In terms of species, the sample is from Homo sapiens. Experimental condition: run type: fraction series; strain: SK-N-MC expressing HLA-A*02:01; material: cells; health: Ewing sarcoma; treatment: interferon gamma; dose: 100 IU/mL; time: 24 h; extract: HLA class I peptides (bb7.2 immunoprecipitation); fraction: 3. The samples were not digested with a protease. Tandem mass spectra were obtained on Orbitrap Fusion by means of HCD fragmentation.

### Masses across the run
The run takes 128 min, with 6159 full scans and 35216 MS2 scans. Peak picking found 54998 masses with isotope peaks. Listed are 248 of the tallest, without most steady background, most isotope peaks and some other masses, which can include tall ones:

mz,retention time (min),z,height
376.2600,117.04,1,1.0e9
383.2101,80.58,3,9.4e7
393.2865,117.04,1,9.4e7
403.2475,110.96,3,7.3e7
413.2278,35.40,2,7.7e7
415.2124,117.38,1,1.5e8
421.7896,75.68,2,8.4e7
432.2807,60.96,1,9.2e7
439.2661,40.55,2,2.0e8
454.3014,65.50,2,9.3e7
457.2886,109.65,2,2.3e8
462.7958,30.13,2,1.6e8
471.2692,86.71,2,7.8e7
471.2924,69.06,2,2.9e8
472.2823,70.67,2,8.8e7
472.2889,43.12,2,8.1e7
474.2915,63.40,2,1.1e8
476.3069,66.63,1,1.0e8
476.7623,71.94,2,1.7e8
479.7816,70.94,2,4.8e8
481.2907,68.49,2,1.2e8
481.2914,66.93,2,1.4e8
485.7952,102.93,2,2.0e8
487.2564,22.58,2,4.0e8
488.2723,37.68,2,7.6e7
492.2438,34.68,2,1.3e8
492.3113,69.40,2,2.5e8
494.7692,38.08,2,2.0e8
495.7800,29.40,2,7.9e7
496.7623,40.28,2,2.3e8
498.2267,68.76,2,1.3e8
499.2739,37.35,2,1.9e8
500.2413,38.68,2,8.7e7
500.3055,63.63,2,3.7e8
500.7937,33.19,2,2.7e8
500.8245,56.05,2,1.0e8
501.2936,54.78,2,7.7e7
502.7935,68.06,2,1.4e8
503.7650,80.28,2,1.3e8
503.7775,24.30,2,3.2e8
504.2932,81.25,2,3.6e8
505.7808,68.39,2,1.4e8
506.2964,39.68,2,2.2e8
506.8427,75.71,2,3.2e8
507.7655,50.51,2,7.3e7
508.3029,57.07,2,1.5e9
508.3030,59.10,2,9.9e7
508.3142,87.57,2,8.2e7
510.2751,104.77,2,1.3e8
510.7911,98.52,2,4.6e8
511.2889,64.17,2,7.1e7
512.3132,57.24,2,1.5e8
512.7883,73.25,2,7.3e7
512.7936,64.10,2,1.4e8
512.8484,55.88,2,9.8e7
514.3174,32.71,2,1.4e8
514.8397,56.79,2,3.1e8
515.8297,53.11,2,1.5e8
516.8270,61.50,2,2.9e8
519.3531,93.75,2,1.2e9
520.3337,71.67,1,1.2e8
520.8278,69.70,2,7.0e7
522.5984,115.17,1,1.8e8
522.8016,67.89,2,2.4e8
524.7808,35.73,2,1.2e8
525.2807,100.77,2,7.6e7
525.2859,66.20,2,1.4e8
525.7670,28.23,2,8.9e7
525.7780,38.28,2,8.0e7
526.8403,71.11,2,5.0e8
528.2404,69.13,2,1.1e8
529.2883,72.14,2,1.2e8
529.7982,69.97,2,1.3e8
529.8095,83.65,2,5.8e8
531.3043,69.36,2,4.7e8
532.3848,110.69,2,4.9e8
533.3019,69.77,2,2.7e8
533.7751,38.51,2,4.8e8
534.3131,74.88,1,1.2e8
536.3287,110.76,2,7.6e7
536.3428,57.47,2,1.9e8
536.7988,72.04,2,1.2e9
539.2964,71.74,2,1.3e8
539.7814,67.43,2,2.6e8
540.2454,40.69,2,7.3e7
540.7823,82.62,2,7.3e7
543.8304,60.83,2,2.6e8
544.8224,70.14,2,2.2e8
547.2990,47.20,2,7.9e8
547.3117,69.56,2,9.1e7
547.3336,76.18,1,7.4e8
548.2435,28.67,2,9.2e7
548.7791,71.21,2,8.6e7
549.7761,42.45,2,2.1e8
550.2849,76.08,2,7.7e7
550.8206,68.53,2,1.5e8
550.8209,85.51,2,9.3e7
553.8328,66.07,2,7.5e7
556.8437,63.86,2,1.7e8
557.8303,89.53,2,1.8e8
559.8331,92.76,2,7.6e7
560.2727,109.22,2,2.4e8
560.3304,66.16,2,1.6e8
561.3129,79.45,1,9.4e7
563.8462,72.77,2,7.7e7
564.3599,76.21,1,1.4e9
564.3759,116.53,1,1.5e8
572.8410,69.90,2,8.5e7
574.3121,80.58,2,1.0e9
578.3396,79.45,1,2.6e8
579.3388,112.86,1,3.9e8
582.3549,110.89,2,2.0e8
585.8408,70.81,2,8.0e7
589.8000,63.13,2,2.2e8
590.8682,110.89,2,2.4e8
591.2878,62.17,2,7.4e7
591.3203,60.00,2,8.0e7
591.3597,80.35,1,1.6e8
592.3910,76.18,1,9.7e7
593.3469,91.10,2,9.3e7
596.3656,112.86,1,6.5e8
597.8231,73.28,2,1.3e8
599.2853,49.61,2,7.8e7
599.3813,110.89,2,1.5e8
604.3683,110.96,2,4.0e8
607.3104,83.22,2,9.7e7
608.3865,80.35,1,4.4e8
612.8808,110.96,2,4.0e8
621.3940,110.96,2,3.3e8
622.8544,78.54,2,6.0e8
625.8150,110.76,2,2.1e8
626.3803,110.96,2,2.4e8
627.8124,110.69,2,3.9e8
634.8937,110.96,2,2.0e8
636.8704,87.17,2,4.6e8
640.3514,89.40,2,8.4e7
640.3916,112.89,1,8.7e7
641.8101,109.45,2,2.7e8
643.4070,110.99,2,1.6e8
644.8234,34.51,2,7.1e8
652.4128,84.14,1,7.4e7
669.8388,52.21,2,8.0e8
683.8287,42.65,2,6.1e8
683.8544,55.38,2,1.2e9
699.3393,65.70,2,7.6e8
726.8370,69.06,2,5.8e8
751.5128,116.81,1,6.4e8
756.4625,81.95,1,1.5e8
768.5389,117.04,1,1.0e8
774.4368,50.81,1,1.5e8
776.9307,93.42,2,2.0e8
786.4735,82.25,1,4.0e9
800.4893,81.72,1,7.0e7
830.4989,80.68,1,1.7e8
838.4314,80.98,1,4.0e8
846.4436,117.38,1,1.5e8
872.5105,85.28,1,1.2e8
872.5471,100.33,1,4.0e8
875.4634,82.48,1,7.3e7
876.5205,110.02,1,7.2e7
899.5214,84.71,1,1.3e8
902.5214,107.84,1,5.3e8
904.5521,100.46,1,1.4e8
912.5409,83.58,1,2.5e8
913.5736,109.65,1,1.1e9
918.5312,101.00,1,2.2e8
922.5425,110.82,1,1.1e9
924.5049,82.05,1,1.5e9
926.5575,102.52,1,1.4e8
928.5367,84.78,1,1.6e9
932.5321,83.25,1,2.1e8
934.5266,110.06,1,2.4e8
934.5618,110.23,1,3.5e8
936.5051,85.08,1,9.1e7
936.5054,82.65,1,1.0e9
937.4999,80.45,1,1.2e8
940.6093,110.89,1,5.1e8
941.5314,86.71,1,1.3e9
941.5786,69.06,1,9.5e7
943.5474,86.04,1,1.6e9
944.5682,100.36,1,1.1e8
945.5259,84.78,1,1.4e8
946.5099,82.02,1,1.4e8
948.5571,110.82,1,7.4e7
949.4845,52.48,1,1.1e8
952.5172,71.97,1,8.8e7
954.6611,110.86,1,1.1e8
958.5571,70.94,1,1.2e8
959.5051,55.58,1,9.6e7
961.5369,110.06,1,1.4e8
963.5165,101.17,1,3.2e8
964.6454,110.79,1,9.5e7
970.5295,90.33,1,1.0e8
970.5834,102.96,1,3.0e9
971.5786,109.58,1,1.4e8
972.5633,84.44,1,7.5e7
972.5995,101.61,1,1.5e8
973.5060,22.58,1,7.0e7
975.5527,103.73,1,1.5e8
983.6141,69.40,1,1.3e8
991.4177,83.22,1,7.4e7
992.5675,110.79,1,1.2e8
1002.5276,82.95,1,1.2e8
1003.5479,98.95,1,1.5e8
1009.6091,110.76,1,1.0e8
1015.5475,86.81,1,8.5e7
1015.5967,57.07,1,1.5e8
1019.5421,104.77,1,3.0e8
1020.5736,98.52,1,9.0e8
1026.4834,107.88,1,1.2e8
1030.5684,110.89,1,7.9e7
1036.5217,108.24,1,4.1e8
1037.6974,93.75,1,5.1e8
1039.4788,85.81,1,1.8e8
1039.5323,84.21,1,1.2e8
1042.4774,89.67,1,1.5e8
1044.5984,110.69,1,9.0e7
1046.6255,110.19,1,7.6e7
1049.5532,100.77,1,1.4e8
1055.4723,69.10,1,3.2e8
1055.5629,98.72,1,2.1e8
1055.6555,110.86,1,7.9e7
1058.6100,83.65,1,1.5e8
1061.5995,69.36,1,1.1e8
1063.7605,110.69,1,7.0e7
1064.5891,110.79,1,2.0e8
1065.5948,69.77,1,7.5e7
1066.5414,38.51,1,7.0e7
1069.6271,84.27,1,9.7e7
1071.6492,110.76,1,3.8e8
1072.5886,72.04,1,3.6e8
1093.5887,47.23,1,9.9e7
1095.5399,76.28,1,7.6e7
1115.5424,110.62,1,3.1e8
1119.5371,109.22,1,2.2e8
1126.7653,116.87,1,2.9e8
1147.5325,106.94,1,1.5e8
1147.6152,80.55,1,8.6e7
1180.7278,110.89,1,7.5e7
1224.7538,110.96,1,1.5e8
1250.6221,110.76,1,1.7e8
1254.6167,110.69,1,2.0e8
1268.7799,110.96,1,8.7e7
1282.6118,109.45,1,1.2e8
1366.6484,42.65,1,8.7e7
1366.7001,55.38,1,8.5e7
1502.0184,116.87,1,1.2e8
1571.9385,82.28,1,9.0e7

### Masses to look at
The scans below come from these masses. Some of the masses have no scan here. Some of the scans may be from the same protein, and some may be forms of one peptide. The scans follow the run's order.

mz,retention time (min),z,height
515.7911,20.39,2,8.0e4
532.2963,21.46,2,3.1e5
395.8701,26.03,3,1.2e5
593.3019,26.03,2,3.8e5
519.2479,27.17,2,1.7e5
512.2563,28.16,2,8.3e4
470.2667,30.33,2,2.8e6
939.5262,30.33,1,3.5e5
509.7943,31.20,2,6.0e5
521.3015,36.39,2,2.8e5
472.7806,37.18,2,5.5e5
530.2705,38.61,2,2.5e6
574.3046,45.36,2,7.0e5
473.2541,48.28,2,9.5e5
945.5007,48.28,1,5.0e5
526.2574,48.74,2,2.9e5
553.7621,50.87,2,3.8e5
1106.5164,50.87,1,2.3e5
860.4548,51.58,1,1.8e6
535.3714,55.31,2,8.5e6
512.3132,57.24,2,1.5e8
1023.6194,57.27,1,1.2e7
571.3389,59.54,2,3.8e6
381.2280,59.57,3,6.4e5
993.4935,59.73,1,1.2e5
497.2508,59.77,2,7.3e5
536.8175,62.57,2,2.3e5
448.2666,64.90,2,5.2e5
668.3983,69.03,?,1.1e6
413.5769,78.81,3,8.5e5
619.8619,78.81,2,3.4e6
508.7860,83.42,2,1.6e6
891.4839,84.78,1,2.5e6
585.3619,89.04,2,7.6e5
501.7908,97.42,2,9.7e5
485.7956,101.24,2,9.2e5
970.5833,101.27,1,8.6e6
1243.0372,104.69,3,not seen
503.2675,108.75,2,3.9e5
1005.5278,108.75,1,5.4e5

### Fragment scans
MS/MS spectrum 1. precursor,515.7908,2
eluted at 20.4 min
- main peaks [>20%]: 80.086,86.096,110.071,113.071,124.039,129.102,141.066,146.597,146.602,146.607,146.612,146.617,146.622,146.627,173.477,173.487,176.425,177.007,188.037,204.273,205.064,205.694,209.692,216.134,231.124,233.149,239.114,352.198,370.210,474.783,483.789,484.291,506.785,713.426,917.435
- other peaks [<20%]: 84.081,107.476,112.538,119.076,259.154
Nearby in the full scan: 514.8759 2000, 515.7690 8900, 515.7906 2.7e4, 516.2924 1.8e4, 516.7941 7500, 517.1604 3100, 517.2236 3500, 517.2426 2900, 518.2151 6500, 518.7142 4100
Fragment matches: y2 at 233.149; y3 at 370.210; y6 at 713.426; b2 at 205.064; y3-H2O at 352.198; b2-CH4SO at 141.066; precursor-CH4SO 2+ at 483.789; precursor-H2O 2+ at 506.785; imm(K-NH3) at 84.081; imm(L/I) at 86.096; imm(H) at 110.071; precursor-CH4SO 2+ iso1 at 484.291
Interpretation: GM[Oxidation]ISKKHTL
Confidence: favoured, 65%

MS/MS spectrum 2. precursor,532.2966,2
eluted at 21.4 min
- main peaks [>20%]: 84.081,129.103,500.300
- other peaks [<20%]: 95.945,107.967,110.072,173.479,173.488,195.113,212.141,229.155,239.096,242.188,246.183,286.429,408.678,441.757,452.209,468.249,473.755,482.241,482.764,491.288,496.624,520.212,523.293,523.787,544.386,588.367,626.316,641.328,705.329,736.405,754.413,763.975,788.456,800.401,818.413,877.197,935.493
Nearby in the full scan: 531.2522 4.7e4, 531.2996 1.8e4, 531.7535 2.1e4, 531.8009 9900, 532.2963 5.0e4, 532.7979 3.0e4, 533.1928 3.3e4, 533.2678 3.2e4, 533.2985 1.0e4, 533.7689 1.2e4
Fragment matches: y2 at 246.183; y5 at 544.386; y7 at 788.456; y8 at 935.493; y8 2+ at 468.249; b4 at 520.212; b6 at 705.329; b7 at 818.413; b8 2+ at 473.755; y2-NH3 at 229.155; b2-CH4SO at 212.141; b6-CH4SO at 641.328; b7-CH4SO at 754.413; b7-H2O at 800.401; precursor-CH4SO 2+ at 500.300; precursor-H2O 2+ at 523.293; precursor-NH3 2+ at 523.787; imm(K-NH3) at 84.081
Interpretation: KM[Oxidation]EDGKLKV
Confidence: secure, 99%

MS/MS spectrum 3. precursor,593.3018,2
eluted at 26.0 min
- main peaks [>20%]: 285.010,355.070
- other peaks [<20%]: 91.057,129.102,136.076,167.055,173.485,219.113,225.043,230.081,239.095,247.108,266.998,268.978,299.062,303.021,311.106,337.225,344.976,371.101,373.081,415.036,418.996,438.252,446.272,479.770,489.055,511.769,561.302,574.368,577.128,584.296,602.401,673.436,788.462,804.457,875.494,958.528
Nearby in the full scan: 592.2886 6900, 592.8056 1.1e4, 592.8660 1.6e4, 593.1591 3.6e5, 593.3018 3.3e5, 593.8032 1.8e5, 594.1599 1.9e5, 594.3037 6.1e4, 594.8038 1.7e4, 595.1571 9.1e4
Fragment matches: y4 at 446.272; y5 at 574.368; y6 at 673.436; y6 2+ at 337.225; y7 at 788.462; y8 at 875.494; y8 2+ at 438.252; y9 2+ at 511.769; b2 at 311.106; y9-CH4SO at 958.528; y9-CH4SO 2+ at 479.770; b2-CH4SO at 247.108; precursor-CH4SO 2+ at 561.302; precursor-H2O 2+ at 584.296; imm(Y) at 136.076
Interpretation: YM[Oxidation]SDVKRISA
Confidence: secure, 99%

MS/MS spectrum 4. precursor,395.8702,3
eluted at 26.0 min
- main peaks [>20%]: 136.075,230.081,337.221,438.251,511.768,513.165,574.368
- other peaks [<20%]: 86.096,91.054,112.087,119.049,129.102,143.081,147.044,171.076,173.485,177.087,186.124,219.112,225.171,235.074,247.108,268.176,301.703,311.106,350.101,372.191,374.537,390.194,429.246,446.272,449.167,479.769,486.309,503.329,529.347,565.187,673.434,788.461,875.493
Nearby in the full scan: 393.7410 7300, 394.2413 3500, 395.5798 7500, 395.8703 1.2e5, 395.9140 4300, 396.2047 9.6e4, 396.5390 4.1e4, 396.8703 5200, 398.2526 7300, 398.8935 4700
The same neutral mass as scan 3, in a different charge state and at about the same time. The peaks in common include that scan's y4, y5, y6, y6 2+, y7, y8, y8 2+ and y9 2+.
Fragment matches: y2 at 177.087; y4 at 446.272; y5 at 574.368; y6 at 673.434; y6 2+ at 337.221; y7 at 788.461; y8 at 875.493; y8 2+ at 438.251; y9 2+ at 511.768; b2 at 311.106; b4 at 513.165; y4-NH3 at 429.246; y9-CH4SO 2+ at 479.769; b2-CH4SO at 247.108; b4-CH4SO at 449.167; precursor-CH4SO 3+ at 374.537; precursor-NH3 3+ at 390.194; internal M[Oxidation]S at 235.074; internal M[Oxidation]SD at 350.101; imm(L/I) at 86.096; imm(R-NH3) at 112.087; imm(Y) at 136.075
Interpretation: YM[Oxidation]SDVKRISA
Confidence: secure, 99%

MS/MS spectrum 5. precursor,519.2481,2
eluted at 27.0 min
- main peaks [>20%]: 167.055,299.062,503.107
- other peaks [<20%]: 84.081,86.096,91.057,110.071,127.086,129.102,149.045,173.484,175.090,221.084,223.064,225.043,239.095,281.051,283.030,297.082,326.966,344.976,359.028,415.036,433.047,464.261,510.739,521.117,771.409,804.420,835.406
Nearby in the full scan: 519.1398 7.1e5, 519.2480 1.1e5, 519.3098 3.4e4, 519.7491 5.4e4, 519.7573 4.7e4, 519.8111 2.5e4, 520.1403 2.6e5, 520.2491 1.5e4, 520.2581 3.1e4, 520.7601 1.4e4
Fragment matches: y7 at 835.406; y7-CH4SO at 771.409; a2 at 175.090; precursor-NH3 2+ at 510.739; imm(L/I) at 86.096
Interpretation: AMGTM[Oxidation]NRQL
Confidence: outside chance, 35%

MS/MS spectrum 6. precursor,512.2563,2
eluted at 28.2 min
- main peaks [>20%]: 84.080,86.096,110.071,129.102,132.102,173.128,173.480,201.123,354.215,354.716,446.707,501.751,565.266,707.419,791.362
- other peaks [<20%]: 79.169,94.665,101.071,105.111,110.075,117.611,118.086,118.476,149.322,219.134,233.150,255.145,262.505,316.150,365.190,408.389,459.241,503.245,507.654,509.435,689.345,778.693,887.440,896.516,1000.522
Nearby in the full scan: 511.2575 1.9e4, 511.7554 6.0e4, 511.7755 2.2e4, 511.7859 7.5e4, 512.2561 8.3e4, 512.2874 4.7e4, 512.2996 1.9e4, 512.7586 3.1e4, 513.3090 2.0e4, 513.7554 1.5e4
Fragment matches: y1 at 132.102; y2 at 233.150; y4 at 459.241; b5 at 565.266; b7 at 791.362; b8 2+ at 446.707; precursor-H2O 2+ at 503.245; imm(K-NH3) at 84.080; imm(L/I) at 86.096
Interpretation: KM[Oxidation]TSTPETL
Confidence: probable, 90%

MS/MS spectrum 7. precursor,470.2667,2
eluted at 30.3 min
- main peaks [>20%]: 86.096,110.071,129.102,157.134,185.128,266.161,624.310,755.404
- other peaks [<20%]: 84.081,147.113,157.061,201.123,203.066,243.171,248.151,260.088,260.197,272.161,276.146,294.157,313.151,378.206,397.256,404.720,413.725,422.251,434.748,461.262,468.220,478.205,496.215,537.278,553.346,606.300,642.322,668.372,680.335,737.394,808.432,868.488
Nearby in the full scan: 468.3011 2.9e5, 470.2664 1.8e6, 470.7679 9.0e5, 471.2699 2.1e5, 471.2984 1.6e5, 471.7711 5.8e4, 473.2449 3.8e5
Fragment matches: y2 at 260.197; y3 at 397.256; y5 at 553.346; y6 at 668.372; y7 at 755.404; y7 2+ at 378.206; y8 at 868.488; y8 2+ at 434.748; b2 at 185.128; b3 at 272.161; b7 at 680.335; b8 at 808.432; b8 2+ at 404.720; y2-NH3 at 243.171; y7-H2O at 737.394; a2 at 157.134; precursor-H2O 2+ at 461.262; internal LS at 201.123; internal SD at 203.066; internal SDG at 260.088; internal HK at 266.161; internal GVH at 294.157; internal GVHK at 422.251; imm(K-NH3) at 84.081; imm(L/I) at 86.096; imm(H) at 110.071
Interpretation: ALSDGVHKI
Confidence: secure, 99%

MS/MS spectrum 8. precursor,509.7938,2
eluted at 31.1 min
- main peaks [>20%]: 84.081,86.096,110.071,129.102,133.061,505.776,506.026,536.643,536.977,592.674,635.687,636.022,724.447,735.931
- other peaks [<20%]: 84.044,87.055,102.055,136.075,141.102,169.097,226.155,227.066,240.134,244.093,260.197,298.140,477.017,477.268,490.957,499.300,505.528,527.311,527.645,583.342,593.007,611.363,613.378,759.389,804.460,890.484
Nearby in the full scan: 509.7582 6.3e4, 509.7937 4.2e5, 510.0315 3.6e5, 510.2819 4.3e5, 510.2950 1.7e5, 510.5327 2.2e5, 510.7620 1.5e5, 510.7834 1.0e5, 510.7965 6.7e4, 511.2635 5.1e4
Fragment matches: y2 at 260.197; y8 at 890.484; b7 at 759.389; imm(E-H2O) at 84.044; imm(K-NH3) at 84.081; imm(L/I) at 86.096; imm(E) at 102.055
Interpretation: KSVDVTEKL
Confidence: probable, 85%

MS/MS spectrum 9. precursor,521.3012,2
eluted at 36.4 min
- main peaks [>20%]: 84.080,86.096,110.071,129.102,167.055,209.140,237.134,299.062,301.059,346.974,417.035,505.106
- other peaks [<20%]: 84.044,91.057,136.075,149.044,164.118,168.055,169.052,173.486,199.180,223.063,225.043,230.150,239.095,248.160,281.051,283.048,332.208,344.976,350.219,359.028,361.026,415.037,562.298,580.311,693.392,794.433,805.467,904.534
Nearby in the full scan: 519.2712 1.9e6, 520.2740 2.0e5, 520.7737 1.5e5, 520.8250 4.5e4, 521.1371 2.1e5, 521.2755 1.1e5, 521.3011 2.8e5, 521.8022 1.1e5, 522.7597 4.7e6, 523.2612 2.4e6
Fragment matches: y2 at 248.160; y7 at 805.467; y8 at 904.534; b2 at 237.134; b3 at 350.219; b5 at 580.311; b6 at 693.392; b7 at 794.433; y2-H2O at 230.150; b3-H2O at 332.208; b5-H2O at 562.298; a2 at 209.140; imm(E-H2O) at 84.044; imm(K-NH3) at 84.080; imm(L/I) at 86.096; imm(H) at 110.071
Interpretation: HVIETLTKT
Confidence: secure, 99%

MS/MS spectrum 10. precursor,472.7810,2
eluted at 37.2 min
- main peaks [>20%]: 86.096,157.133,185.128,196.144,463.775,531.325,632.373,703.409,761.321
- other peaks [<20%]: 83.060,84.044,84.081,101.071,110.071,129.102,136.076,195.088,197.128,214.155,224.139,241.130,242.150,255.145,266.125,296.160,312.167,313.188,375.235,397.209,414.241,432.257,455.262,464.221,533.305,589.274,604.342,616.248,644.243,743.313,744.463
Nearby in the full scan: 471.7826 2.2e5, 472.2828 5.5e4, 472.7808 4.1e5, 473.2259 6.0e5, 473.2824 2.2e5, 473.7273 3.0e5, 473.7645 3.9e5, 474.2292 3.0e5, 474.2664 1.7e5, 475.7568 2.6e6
Fragment matches: no ion series assigned
Interpretation: no confident match

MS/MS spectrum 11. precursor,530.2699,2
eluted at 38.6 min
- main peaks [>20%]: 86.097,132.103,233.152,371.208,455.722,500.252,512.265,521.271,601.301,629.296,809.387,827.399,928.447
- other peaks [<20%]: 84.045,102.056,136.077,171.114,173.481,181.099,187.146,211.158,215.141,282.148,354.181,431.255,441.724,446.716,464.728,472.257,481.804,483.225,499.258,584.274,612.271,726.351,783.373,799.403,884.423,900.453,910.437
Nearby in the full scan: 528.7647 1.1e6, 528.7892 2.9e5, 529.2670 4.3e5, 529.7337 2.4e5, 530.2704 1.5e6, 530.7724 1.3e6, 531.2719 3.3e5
Fragment matches: y1 at 132.103; y2 at 233.152; y4 at 431.255; b3 at 371.208; b4 at 500.252; b5 at 629.296; b6 at 726.351; b7 at 827.399; b8 at 928.447; b8 2+ at 464.728; y2-H2O at 215.141; b3-NH3 at 354.181; b4-NH3 at 483.225; b5-NH3 at 612.271; b7-H2O at 809.387; b8-H2O at 910.437; b8-H2O 2+ at 455.722; a4 at 472.257; a5 at 601.301; a7 at 799.403; a8 at 900.453; precursor-H2O 2+ at 521.271; imm(E-H2O) at 84.045; imm(L/I) at 86.097; imm(E) at 102.056
Interpretation: RVDEEPTTL
Confidence: secure, 99%

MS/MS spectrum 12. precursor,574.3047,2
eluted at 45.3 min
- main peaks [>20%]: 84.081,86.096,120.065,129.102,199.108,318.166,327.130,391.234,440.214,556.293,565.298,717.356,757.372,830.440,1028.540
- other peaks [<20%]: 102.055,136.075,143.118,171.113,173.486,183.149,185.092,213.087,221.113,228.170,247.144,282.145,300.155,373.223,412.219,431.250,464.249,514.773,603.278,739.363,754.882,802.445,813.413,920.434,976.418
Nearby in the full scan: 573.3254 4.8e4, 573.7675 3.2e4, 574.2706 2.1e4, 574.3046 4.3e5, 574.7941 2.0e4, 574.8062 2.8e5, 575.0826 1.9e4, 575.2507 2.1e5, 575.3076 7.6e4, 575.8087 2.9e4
Fragment matches: y1 at 120.065; y2 at 221.113; y3 at 318.166; y4 at 431.250; y7 at 757.372; y8 at 920.434; b2 at 228.170; b3 at 391.234; b6 at 717.356; b7 at 830.440; b8 2+ at 464.249; b9 at 1028.540; b9 2+ at 514.773; y1-H2O at 102.055; y3-H2O at 300.155; y7-H2O at 739.363; b3-H2O at 373.223; b7-NH3 at 813.413; a7 at 802.445; precursor-H2O 2+ at 565.298; internal PT-CO at 171.113; internal PD-CO at 185.092; internal PT at 199.108; internal PD at 213.087; internal PDN at 327.130; internal PDNL at 440.214; imm(K-NH3) at 84.081; imm(L/I) at 86.096; imm(Y) at 136.075
Interpretation: KVYPDNLPTT
Confidence: secure, 99%

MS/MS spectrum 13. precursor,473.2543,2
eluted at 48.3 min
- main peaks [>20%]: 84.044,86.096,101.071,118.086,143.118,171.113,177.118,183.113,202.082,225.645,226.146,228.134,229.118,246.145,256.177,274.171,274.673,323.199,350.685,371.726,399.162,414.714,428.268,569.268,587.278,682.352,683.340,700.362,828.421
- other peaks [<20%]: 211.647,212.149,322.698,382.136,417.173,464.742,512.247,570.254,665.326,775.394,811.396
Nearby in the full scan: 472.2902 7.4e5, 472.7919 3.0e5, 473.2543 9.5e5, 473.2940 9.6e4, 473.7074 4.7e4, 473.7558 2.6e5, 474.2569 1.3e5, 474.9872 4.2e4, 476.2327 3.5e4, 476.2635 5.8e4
Fragment matches: y1 at 118.086; y2 at 246.145; y7 at 775.394; b2 at 171.113; b6 at 587.278; b7 at 700.362; b8 at 828.421; y2-H2O at 228.134; y2-NH3 at 229.118; b6-H2O at 569.268; b6-NH3 at 570.254; b7-H2O at 682.352; b7-NH3 at 683.340; b8-NH3 at 811.396; a2 at 143.118; precursor-NH3 2+ at 464.742; internal SN at 202.082; internal SNNT at 417.173; imm(Q-NH3) at 84.044; imm(L/I) at 86.096; imm(Q) at 101.071
Interpretation: AVSNNTIQV
Confidence: secure, 98%

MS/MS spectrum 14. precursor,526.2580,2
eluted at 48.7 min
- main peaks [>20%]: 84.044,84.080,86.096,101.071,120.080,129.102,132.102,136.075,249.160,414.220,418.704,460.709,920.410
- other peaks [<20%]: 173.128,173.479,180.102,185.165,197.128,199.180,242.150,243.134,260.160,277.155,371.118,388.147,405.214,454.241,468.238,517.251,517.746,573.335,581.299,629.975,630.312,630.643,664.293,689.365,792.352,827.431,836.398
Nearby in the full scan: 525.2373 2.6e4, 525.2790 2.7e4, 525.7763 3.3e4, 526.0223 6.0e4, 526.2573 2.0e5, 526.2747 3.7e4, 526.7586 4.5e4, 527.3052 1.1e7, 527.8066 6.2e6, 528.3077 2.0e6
Fragment matches: y1 at 132.102; y2 at 260.160; b2 at 277.155; b3 at 405.214; b6 at 664.293; b7 at 792.352; b8 at 920.410; y2-H2O at 242.150; y2-NH3 at 243.134; a2 at 249.160; precursor-H2O 2+ at 517.251; precursor-NH3 2+ at 517.746; internal QSGD at 388.147; imm(Q-NH3) at 84.044; imm(L/I) at 86.096; imm(Q) at 101.071; imm(Y) at 136.075
Interpretation: YLQSGDQQL
Confidence: favoured, 80%
Other possibilities: LYNGESQQL, outside chance, 20%

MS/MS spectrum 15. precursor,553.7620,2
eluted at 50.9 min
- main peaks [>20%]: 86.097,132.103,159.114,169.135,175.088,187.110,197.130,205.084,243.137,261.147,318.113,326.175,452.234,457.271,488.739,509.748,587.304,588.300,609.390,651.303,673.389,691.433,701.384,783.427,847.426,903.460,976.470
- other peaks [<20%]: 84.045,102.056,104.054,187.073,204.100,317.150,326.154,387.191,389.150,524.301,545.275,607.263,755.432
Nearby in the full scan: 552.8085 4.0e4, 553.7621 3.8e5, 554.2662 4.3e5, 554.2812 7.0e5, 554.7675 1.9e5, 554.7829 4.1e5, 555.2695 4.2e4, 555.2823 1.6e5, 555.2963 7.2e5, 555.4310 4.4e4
Fragment matches: y2 at 204.100; b2 at 187.110; b4 at 387.191; y2-NH3 at 187.073; y3-NH3 at 318.113; a2 at 159.114; imm(E-H2O) at 84.045; imm(L/I) at 86.097; imm(E) at 102.056; imm(M) at 104.054
Interpretation: SVAEINGTMNA
Confidence: probable, 90%

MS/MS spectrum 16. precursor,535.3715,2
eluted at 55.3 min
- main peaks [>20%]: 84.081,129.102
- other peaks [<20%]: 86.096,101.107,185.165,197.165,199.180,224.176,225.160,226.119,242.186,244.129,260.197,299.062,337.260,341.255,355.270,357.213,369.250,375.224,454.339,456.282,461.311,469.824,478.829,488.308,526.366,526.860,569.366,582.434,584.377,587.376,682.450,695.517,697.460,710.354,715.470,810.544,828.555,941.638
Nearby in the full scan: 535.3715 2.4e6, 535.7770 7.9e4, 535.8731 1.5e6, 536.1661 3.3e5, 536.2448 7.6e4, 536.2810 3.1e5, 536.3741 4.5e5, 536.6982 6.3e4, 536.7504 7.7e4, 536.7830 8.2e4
Fragment matches: y2 at 260.197; y3 at 375.224; y4 at 488.308; y5 at 587.376; y6 at 715.470; y7 at 828.555; y8 at 941.638; b2 at 242.186; b3 at 355.270; b5 at 582.434; b6 at 695.517; b7 at 810.544; b8 2+ at 469.824; y3-H2O at 357.213; y5-H2O at 569.366; y6-H2O at 697.460; b2-H2O at 224.176; b2-NH3 at 225.160; b3-H2O at 337.260; b8-NH3 2+ at 461.311; a1 at 101.107; precursor-H2O 2+ at 526.366; precursor-NH3 2+ at 526.860; internal DK at 244.129; internal IKV at 341.255; internal LIKV at 454.339; internal KVLD at 456.282; imm(K-NH3) at 84.081; imm(L/I) at 86.096
Interpretation: KLIKVLDKL
Confidence: secure, 99%

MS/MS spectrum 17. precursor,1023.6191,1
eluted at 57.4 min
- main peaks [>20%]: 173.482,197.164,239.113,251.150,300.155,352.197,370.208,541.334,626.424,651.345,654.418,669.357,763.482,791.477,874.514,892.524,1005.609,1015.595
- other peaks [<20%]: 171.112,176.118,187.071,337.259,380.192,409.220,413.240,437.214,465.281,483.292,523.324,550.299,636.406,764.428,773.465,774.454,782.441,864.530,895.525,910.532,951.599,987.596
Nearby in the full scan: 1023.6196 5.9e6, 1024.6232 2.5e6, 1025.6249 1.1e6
Fragment matches: y3 at 370.208; y4 at 483.292; y6 at 669.357; y7 at 782.441; y8 at 895.525; b5 at 541.334; b6 at 654.418; b7 at 791.477; b8 at 892.524; y3-H2O at 352.197; y4-H2O at 465.281; y6-H2O at 651.345; y7-H2O at 764.428; b5-H2O at 523.324; b6-H2O at 636.406; b7-H2O at 773.465; b7-NH3 at 774.454; b8-H2O at 874.514; a6 at 626.424; a7 at 763.482; a8 at 864.530; precursor-H2O at 1005.609; internal LG at 171.112; internal GE at 187.071; internal HT at 239.113; internal LH at 251.150; internal LGE at 300.155; internal ELH at 380.192; internal LLGE at 413.240; internal GELH at 437.214
Interpretation: KLLGELHTL
Confidence: secure, 99%

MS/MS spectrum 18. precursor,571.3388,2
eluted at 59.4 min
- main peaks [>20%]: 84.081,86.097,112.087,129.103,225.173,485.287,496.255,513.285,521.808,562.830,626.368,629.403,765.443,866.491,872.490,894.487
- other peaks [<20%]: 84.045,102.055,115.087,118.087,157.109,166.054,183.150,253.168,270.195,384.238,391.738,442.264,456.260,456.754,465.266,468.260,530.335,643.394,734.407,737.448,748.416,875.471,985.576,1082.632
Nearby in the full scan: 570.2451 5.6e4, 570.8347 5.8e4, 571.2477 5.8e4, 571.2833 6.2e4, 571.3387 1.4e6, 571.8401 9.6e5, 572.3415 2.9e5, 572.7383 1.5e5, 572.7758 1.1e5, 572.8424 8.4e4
Fragment matches: y1 at 118.087; y5 at 629.403; y7 at 872.490; y8 at 985.576; b2 at 270.195; b3 at 384.238; b4 at 513.285; b5 at 626.368; b6 2+ at 391.738; b7 2+ at 456.260; b2-NH3 at 253.168; b4-NH3 at 496.255; b6-NH3 at 765.443; b7-NH3 at 894.487; a4 at 485.287; precursor-NH3 2+ at 562.830; imm(E-H2O) at 84.045; imm(L/I) at 86.097; imm(E) at 102.055; imm(R-NH3) at 112.087
Interpretation: RLNELRELV
Confidence: secure, 99%

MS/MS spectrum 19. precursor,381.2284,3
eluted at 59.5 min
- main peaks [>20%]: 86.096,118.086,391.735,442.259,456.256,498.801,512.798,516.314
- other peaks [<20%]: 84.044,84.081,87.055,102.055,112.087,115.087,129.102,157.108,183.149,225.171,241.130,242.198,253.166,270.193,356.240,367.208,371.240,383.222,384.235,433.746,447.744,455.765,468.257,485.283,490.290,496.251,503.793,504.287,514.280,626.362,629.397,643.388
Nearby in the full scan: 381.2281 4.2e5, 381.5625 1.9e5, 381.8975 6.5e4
Same neutral mass as scan 18, at another charge and at about the same time. The peaks in common include scan 18's b2, b3, b5, b6 2+, b7 2+, y1 and y5.
Fragment matches: y1 at 118.086; y4 at 516.314; y5 at 629.397; b2 at 270.193; b3 at 384.235; b5 at 626.362; b6 2+ at 391.735; b7 2+ at 456.256; b8 2+ at 512.798; b2-NH3 at 253.166; b3-NH3 at 367.208; b4-NH3 at 496.251; b6-NH3 2+ at 383.222; b7-NH3 2+ at 447.744; b8-H2O 2+ at 503.793; b8-NH3 2+ at 504.287; a2 at 242.198; a3 at 356.240; imm(E-H2O) at 84.044; imm(L/I) at 86.096; imm(N) at 87.055; imm(E) at 102.055; imm(R-NH3) at 112.087
Interpretation: RLNELRELV
Confidence: secure, 99%

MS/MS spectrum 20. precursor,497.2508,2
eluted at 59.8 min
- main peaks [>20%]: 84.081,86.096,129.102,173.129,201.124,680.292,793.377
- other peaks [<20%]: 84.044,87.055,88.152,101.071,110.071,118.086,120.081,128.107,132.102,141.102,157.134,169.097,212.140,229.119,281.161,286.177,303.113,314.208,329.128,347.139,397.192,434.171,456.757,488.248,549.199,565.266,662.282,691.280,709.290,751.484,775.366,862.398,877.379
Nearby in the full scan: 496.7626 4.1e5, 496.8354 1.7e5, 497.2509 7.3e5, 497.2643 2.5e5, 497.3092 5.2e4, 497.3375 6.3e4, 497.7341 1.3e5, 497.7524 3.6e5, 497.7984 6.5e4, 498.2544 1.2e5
Fragment matches: y1 at 132.102; y5 at 565.266; y6 at 680.292; y7 at 793.377; y7 2+ at 397.192; b2 at 201.124; b3 at 314.208; b8 at 862.398; y6-H2O at 662.282; y7-H2O at 775.366; a2 at 173.129; precursor-H2O 2+ at 488.248; internal LD at 229.119; internal DSCK at 434.171; imm(K-NH3) at 84.081; imm(L/I) at 86.096
Interpretation: SLLDDSCKL
Confidence: secure, 99%

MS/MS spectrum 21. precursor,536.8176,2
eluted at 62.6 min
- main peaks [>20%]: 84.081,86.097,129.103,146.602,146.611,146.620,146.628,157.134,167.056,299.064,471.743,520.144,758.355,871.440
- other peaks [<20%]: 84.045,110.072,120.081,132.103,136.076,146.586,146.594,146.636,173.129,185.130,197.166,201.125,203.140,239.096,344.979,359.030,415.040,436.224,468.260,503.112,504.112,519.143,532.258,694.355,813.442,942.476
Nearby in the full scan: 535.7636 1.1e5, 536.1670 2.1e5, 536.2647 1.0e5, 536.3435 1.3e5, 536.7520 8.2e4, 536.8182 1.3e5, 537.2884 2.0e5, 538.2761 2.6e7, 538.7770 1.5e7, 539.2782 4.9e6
Fragment matches: y1 at 132.103; b7 at 813.442; imm(K-NH3) at 84.081; imm(L/I) at 86.097
Interpretation: KLLDLDDKL
Confidence: probable, 85%
Another precursor seems to contribute: RIM[Oxidation]DPEIAL (2+, m/z 537.29): y2 at 203.140; b4 at 532.258; b6 at 758.355; b7 at 871.440; b8 at 942.476

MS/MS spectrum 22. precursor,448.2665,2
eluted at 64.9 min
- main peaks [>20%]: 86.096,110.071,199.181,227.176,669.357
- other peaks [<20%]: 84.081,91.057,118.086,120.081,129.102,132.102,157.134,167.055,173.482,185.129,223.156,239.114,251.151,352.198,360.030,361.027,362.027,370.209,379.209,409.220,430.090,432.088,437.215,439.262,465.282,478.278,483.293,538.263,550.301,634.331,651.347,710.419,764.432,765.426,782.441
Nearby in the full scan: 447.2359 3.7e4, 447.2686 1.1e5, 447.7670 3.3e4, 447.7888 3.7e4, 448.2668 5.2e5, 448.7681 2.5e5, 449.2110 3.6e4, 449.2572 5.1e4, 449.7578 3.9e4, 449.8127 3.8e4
Compared with scan 17, the neutral mass is about 128.09 Da lighter. Shared peaks include scan 17's y3, y4, y6 and y7. Moved by the same mass: that scan's b8 to 764.432 (b7 here).
Fragment matches: y1 at 132.102; y3 at 370.209; y4 at 483.293; y6 at 669.357; y7 at 782.441; b2 at 227.176; b7 at 764.432; y3-H2O at 352.198; y4-H2O at 465.282; y6-H2O at 651.347; a2 at 199.181; precursor-H2O 2+ at 439.262; internal LH-CO at 223.156; internal HT at 239.114; internal LH at 251.151; internal GELH at 437.215; imm(L/I) at 86.096; imm(H) at 110.071
Interpretation: LLGELHTL
Confidence: secure, 98%

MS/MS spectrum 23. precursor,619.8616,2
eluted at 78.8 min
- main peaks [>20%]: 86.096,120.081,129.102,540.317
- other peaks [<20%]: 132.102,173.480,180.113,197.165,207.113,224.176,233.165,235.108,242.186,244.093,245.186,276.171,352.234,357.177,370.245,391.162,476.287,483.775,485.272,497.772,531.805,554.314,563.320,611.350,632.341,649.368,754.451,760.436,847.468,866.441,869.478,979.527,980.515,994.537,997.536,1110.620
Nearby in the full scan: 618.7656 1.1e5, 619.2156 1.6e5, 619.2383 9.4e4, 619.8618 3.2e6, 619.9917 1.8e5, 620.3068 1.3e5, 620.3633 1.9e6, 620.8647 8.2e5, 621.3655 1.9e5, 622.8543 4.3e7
Fragment matches: y1 at 132.102; y2 at 245.186; y6 at 754.451; y7 at 869.478; y8 at 997.536; y9 at 1110.620; b2 at 242.186; b3 at 370.245; b4 at 485.272; b5 at 632.341; b6 at 760.436; b7 at 847.468; b8 at 994.537; b8 2+ at 497.772; b9 2+ at 554.314; y8-H2O at 979.527; y8-NH3 at 980.515; b2-H2O at 224.176; b3-H2O at 352.234; precursor-NH3 2+ at 611.350; internal SF-CO at 207.113; internal SF at 235.108; internal QD at 244.093; internal FK at 276.171; internal LQD at 357.177; internal QDF at 391.162; internal KSFL at 476.287; imm(L/I) at 86.096; imm(F) at 120.081
Interpretation: KLQDFKSFLL
Confidence: secure, 99%

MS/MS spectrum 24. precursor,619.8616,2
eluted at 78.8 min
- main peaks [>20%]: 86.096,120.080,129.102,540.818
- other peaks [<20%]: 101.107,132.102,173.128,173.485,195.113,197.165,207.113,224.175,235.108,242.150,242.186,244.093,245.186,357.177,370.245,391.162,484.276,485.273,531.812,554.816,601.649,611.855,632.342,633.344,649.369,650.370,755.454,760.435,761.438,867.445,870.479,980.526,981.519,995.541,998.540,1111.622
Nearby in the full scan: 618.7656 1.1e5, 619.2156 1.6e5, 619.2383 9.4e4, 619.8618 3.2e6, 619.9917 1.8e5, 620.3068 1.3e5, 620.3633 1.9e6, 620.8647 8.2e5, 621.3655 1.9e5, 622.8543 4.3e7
The same precursor as scan 23 and at about the same time. Shared peaks include scan 23's b2, b3, b4, b5, b6, y1 and y2.
Fragment matches: y1 at 132.102; y2 at 245.186; b2 at 242.186; b3 at 370.245; b4 at 485.273; b5 at 632.342; b6 at 760.435; b2-H2O at 224.175; a1 at 101.107; internal LQD at 357.177; internal QDF at 391.162; imm(L/I) at 86.096; imm(F) at 120.080
Interpretation: KLQDFKSFLL
Confidence: secure, 99%

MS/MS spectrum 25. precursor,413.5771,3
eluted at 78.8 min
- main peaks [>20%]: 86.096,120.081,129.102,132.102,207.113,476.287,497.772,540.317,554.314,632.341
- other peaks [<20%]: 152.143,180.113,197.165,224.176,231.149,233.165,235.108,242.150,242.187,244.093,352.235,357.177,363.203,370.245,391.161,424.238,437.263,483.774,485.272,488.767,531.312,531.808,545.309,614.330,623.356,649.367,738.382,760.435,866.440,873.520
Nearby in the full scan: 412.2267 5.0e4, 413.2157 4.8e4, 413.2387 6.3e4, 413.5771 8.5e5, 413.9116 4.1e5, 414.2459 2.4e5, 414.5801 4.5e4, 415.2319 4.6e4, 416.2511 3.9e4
Same neutral mass as scan 23, at another charge and at about the same time. Recurring here: that scan's b2, b3, b4, b5, b6, b8 2+, b9 2+ and y1.
Fragment matches: y1 at 132.102; b2 at 242.187; b3 at 370.245; b4 at 485.272; b5 at 632.341; b6 at 760.435; b7 2+ at 424.238; b8 2+ at 497.772; b9 2+ at 554.314; b2-H2O at 224.176; b3-H2O at 352.235; b5-H2O at 614.330; b8-H2O 2+ at 488.767; b9-H2O 2+ at 545.309; internal SF-CO at 207.113; internal SF at 235.108; internal LQ at 242.150; internal QD at 244.093; internal LQD at 357.177; internal FKS at 363.203; internal QDF at 391.161; internal KSFL at 476.287; imm(L/I) at 86.096; imm(F) at 120.081
Interpretation: KLQDFKSFLL
Confidence: secure, 99%

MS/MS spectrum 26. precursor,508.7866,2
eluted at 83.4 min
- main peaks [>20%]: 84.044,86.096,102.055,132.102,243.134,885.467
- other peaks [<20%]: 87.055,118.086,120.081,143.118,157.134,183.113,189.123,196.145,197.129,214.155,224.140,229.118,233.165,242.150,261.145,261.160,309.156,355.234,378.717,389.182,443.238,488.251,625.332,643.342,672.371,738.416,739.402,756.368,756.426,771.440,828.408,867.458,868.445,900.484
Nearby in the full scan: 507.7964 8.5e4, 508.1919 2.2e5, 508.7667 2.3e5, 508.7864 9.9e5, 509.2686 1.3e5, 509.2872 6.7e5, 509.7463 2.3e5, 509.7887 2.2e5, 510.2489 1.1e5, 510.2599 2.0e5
Fragment matches: y1 at 132.102; y2 at 261.145; b2 at 242.150; b3 at 355.234; b6 at 643.342; b7 at 756.426; b8 at 885.467; y2-H2O at 243.134; b2-H2O at 224.140; b6-H2O at 625.332; b7-H2O at 738.416; b7-NH3 at 739.402; b8-H2O at 867.458; b8-NH3 at 868.445; a2 at 214.155; imm(E-H2O) at 84.044; imm(L/I) at 86.096; imm(N) at 87.055; imm(E) at 102.055
Interpretation: QLISSNLEL
Confidence: secure, 99%

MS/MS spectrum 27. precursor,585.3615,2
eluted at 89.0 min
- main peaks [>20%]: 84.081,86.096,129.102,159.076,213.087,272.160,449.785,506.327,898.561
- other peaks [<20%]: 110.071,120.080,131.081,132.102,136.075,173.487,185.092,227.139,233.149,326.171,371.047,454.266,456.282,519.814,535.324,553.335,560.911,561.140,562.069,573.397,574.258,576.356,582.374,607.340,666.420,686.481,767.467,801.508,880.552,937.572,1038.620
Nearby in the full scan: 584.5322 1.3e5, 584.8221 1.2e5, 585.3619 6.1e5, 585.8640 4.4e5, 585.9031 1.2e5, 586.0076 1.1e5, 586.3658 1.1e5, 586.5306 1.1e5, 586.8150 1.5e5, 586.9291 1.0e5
Fragment matches: y1 at 132.102; y2 at 233.149; y5 at 573.397; y6 at 686.481; y7 at 801.508; y8 at 898.561; y8 2+ at 449.785; y9 2+ at 506.327; b2 at 159.076; b3 at 272.160; b9 at 937.572; b10 at 1038.620; b10 2+ at 519.814; y8-H2O at 880.552; a2 at 131.081; precursor-H2O 2+ at 576.356; internal PD-CO at 185.092; internal PD at 213.087; internal LPD at 326.171; internal PDIK at 454.266; internal DIKV at 456.282; internal PDIKV at 553.335; internal PDIKVL at 666.420; imm(K-NH3) at 84.081; imm(L/I) at 86.096
Interpretation: SALPDIKVLTL
Confidence: secure, 99%

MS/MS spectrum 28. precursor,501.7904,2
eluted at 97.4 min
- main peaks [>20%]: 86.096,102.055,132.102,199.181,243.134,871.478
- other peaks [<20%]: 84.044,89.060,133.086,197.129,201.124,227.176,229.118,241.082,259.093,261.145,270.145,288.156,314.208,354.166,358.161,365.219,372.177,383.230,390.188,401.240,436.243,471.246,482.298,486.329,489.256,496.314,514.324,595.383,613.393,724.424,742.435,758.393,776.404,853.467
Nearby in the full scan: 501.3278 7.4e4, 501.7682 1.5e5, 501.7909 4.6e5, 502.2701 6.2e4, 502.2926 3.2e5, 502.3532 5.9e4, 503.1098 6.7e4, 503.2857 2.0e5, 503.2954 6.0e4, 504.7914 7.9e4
Fragment matches: y1 at 132.102; y2 at 261.145; y3 at 390.188; y4 at 489.256; y7 at 776.404; b2 at 227.176; b3 at 314.208; b4 at 401.240; b5 at 514.324; b6 at 613.393; b7 at 742.435; b8 at 871.478; y2-H2O at 243.134; y3-H2O at 372.177; y4-H2O at 471.246; y7-H2O at 758.393; b4-H2O at 383.230; b5-H2O at 496.314; b6-H2O at 595.383; b7-H2O at 724.424; b8-H2O at 853.467; a2 at 199.181; a5 at 486.329; internal LS at 201.124; internal VE at 229.118; internal EE-H2O at 241.082; internal EE at 259.093; internal LSS-H2O at 270.145; internal LSS at 288.156; internal VEE at 358.161; imm(E-H2O) at 84.044; imm(L/I) at 86.096; imm(E) at 102.055
Interpretation: LLSSIVEEL
Confidence: secure, 99%

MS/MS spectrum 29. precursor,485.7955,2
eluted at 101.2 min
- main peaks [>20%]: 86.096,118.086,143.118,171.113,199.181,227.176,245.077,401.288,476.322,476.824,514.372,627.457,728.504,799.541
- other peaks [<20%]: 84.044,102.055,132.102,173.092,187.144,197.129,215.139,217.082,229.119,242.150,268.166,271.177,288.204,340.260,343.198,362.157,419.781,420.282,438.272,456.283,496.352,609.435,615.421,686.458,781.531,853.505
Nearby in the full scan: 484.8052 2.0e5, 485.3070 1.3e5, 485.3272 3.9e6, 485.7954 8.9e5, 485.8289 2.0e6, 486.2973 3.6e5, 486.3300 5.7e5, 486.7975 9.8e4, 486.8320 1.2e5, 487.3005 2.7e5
Fragment matches: y1 at 118.086; y3 at 362.157; b2 at 227.176; b3 at 340.260; b5 at 496.352; b6 at 609.435; b8 at 853.505; y2-H2O at 229.119; a2 at 199.181; imm(E-H2O) at 84.044; imm(L/I) at 86.096; imm(E) at 102.055
Interpretation: LLLVGIDEV
Confidence: secure, 99%

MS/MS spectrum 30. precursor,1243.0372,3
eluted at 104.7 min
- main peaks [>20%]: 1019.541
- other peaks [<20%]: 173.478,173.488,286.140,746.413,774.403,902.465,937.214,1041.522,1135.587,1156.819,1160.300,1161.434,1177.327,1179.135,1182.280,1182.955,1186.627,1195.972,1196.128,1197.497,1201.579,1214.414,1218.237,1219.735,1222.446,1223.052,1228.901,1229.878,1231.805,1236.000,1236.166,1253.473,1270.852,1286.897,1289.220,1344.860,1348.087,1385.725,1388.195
Fragment matches: no ion series assigned
Interpretation: unassigned

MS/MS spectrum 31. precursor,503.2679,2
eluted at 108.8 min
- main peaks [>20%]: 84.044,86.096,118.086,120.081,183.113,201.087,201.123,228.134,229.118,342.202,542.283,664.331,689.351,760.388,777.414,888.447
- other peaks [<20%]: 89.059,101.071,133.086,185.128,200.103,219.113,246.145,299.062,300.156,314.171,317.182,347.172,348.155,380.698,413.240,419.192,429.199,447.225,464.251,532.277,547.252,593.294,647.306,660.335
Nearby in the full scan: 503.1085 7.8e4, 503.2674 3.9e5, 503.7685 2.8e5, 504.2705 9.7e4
Fragment matches: y1 at 118.086; y2 at 246.145; y3 at 317.182; y4 at 464.251; y5 at 593.294; y6 at 664.331; y7 at 777.414; b2 at 229.118; b3 at 342.202; b4 at 413.240; b5 at 542.283; b6 at 689.351; b7 at 760.388; b8 at 888.447; y2-H2O at 228.134; y3-NH3 at 300.156; y4-NH3 at 447.225; y6-NH3 at 647.306; a2 at 201.123; internal IA at 185.128; internal AQ at 200.103; internal AE at 201.087; internal FA at 219.113; internal IAE at 314.171; internal FAQ at 347.172; internal AEF at 348.155; internal AEFA at 419.192; imm(E-H2O) at 84.044; imm(L/I) at 86.096; imm(Q) at 101.071; imm(F) at 120.081
Interpretation: DLIAEFAQV
Confidence: secure, 99%

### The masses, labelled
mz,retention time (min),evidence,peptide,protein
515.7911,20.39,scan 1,GM[Oxidation]ISKKHTL (uncertain),"NMD3, if the peptide is right"
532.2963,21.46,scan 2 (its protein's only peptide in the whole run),KM[Oxidation]EDGKLKV,THOP1 (rests on one peptide)
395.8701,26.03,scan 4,YM[Oxidation]SDVKRISA,SHMT2
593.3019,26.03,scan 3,YM[Oxidation]SDVKRISA,SHMT2
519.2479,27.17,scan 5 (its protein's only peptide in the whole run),AMGTM[Oxidation]NRQL (only a guess),"CHMP2A, if the peptide is right (rests on one peptide)"
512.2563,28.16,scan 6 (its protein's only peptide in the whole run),KM[Oxidation]TSTPETL,UPF3B (rests on one peptide)
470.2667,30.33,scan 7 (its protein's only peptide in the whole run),ALSDGVHKI,FAIM (rests on one peptide)
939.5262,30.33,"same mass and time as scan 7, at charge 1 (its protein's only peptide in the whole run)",ALSDGVHKI,FAIM (rests on one peptide)
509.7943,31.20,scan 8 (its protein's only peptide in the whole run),KSVDVTEKL,DHX29 (rests on one peptide)
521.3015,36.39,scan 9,HVIETLTKT,MYO1C
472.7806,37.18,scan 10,unknown,-
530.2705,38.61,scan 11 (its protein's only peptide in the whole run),RVDEEPTTL,WASHC2A (or a close relative) (rests on one peptide)
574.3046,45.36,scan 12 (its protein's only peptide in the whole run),KVYPDNLPTT,GALNT1 (rests on one peptide)
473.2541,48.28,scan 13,AVSNNTIQV,WDHD1
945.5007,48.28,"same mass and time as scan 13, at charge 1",AVSNNTIQV,WDHD1
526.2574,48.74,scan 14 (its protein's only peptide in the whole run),YLQSGDQQL (uncertain),"GPR155, if the peptide is right (rests on one peptide)"
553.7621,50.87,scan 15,SVAEINGTMNA,SEPTIN6
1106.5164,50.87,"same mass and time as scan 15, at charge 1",SVAEINGTMNA,SEPTIN6
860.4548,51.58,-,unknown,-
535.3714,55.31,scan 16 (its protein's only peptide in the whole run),KLIKVLDKL,SRRT (rests on one peptide)
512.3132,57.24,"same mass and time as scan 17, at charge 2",KLLGELHTL,PCM1
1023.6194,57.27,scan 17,KLLGELHTL,PCM1
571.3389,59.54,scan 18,RLNELRELV,PCM1
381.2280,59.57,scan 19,RLNELRELV,PCM1
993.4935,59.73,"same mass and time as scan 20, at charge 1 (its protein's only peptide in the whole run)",SLLDDSCKL,LRP1B (rests on one peptide)
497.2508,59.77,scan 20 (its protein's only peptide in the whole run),SLLDDSCKL,LRP1B (rests on one peptide)
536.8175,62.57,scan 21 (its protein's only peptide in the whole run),KLLDLDDKL,FAM149B1 (rests on one peptide)
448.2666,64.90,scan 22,LLGELHTL,PCM1
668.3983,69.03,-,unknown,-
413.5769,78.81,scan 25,KLQDFKSFLL,SHMT2
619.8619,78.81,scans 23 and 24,KLQDFKSFLL,SHMT2
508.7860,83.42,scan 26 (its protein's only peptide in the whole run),QLISSNLEL,PSMB7 (rests on one peptide)
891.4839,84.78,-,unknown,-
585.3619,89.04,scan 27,SALPDIKVLTL,PPM1G
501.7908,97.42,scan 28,LLSSIVEEL,PPM1G
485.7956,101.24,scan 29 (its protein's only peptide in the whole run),LLLVGIDEV,AP4B1 (rests on one peptide)
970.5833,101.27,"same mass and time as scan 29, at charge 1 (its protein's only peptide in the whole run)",LLLVGIDEV,AP4B1 (rests on one peptide)
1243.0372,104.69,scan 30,unknown,-
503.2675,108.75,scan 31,DLIAEFAQV,AAAS
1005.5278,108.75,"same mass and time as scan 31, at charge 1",DLIAEFAQV,AAAS

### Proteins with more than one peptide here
- Scans 3, 4, 23, 24 and 25: 2 peptides of Serine hydroxymethyltransferase, mitochondrial (SHMT2, P34897). These scans cover residues 176-185 and 464-473 of its 504 residues.
- Scans 17, 18, 19 and 22: 3 peptides of Pericentriolar material 1 protein (PCM1, Q15154). These scans cover residues 412-420 and 499-507 of its 2024 residues.
- Scans 27 and 28: 2 peptides of Protein phosphatase 1G (PPM1G, O15355). These scans cover residues 419-429 and 471-479 of its 546 residues.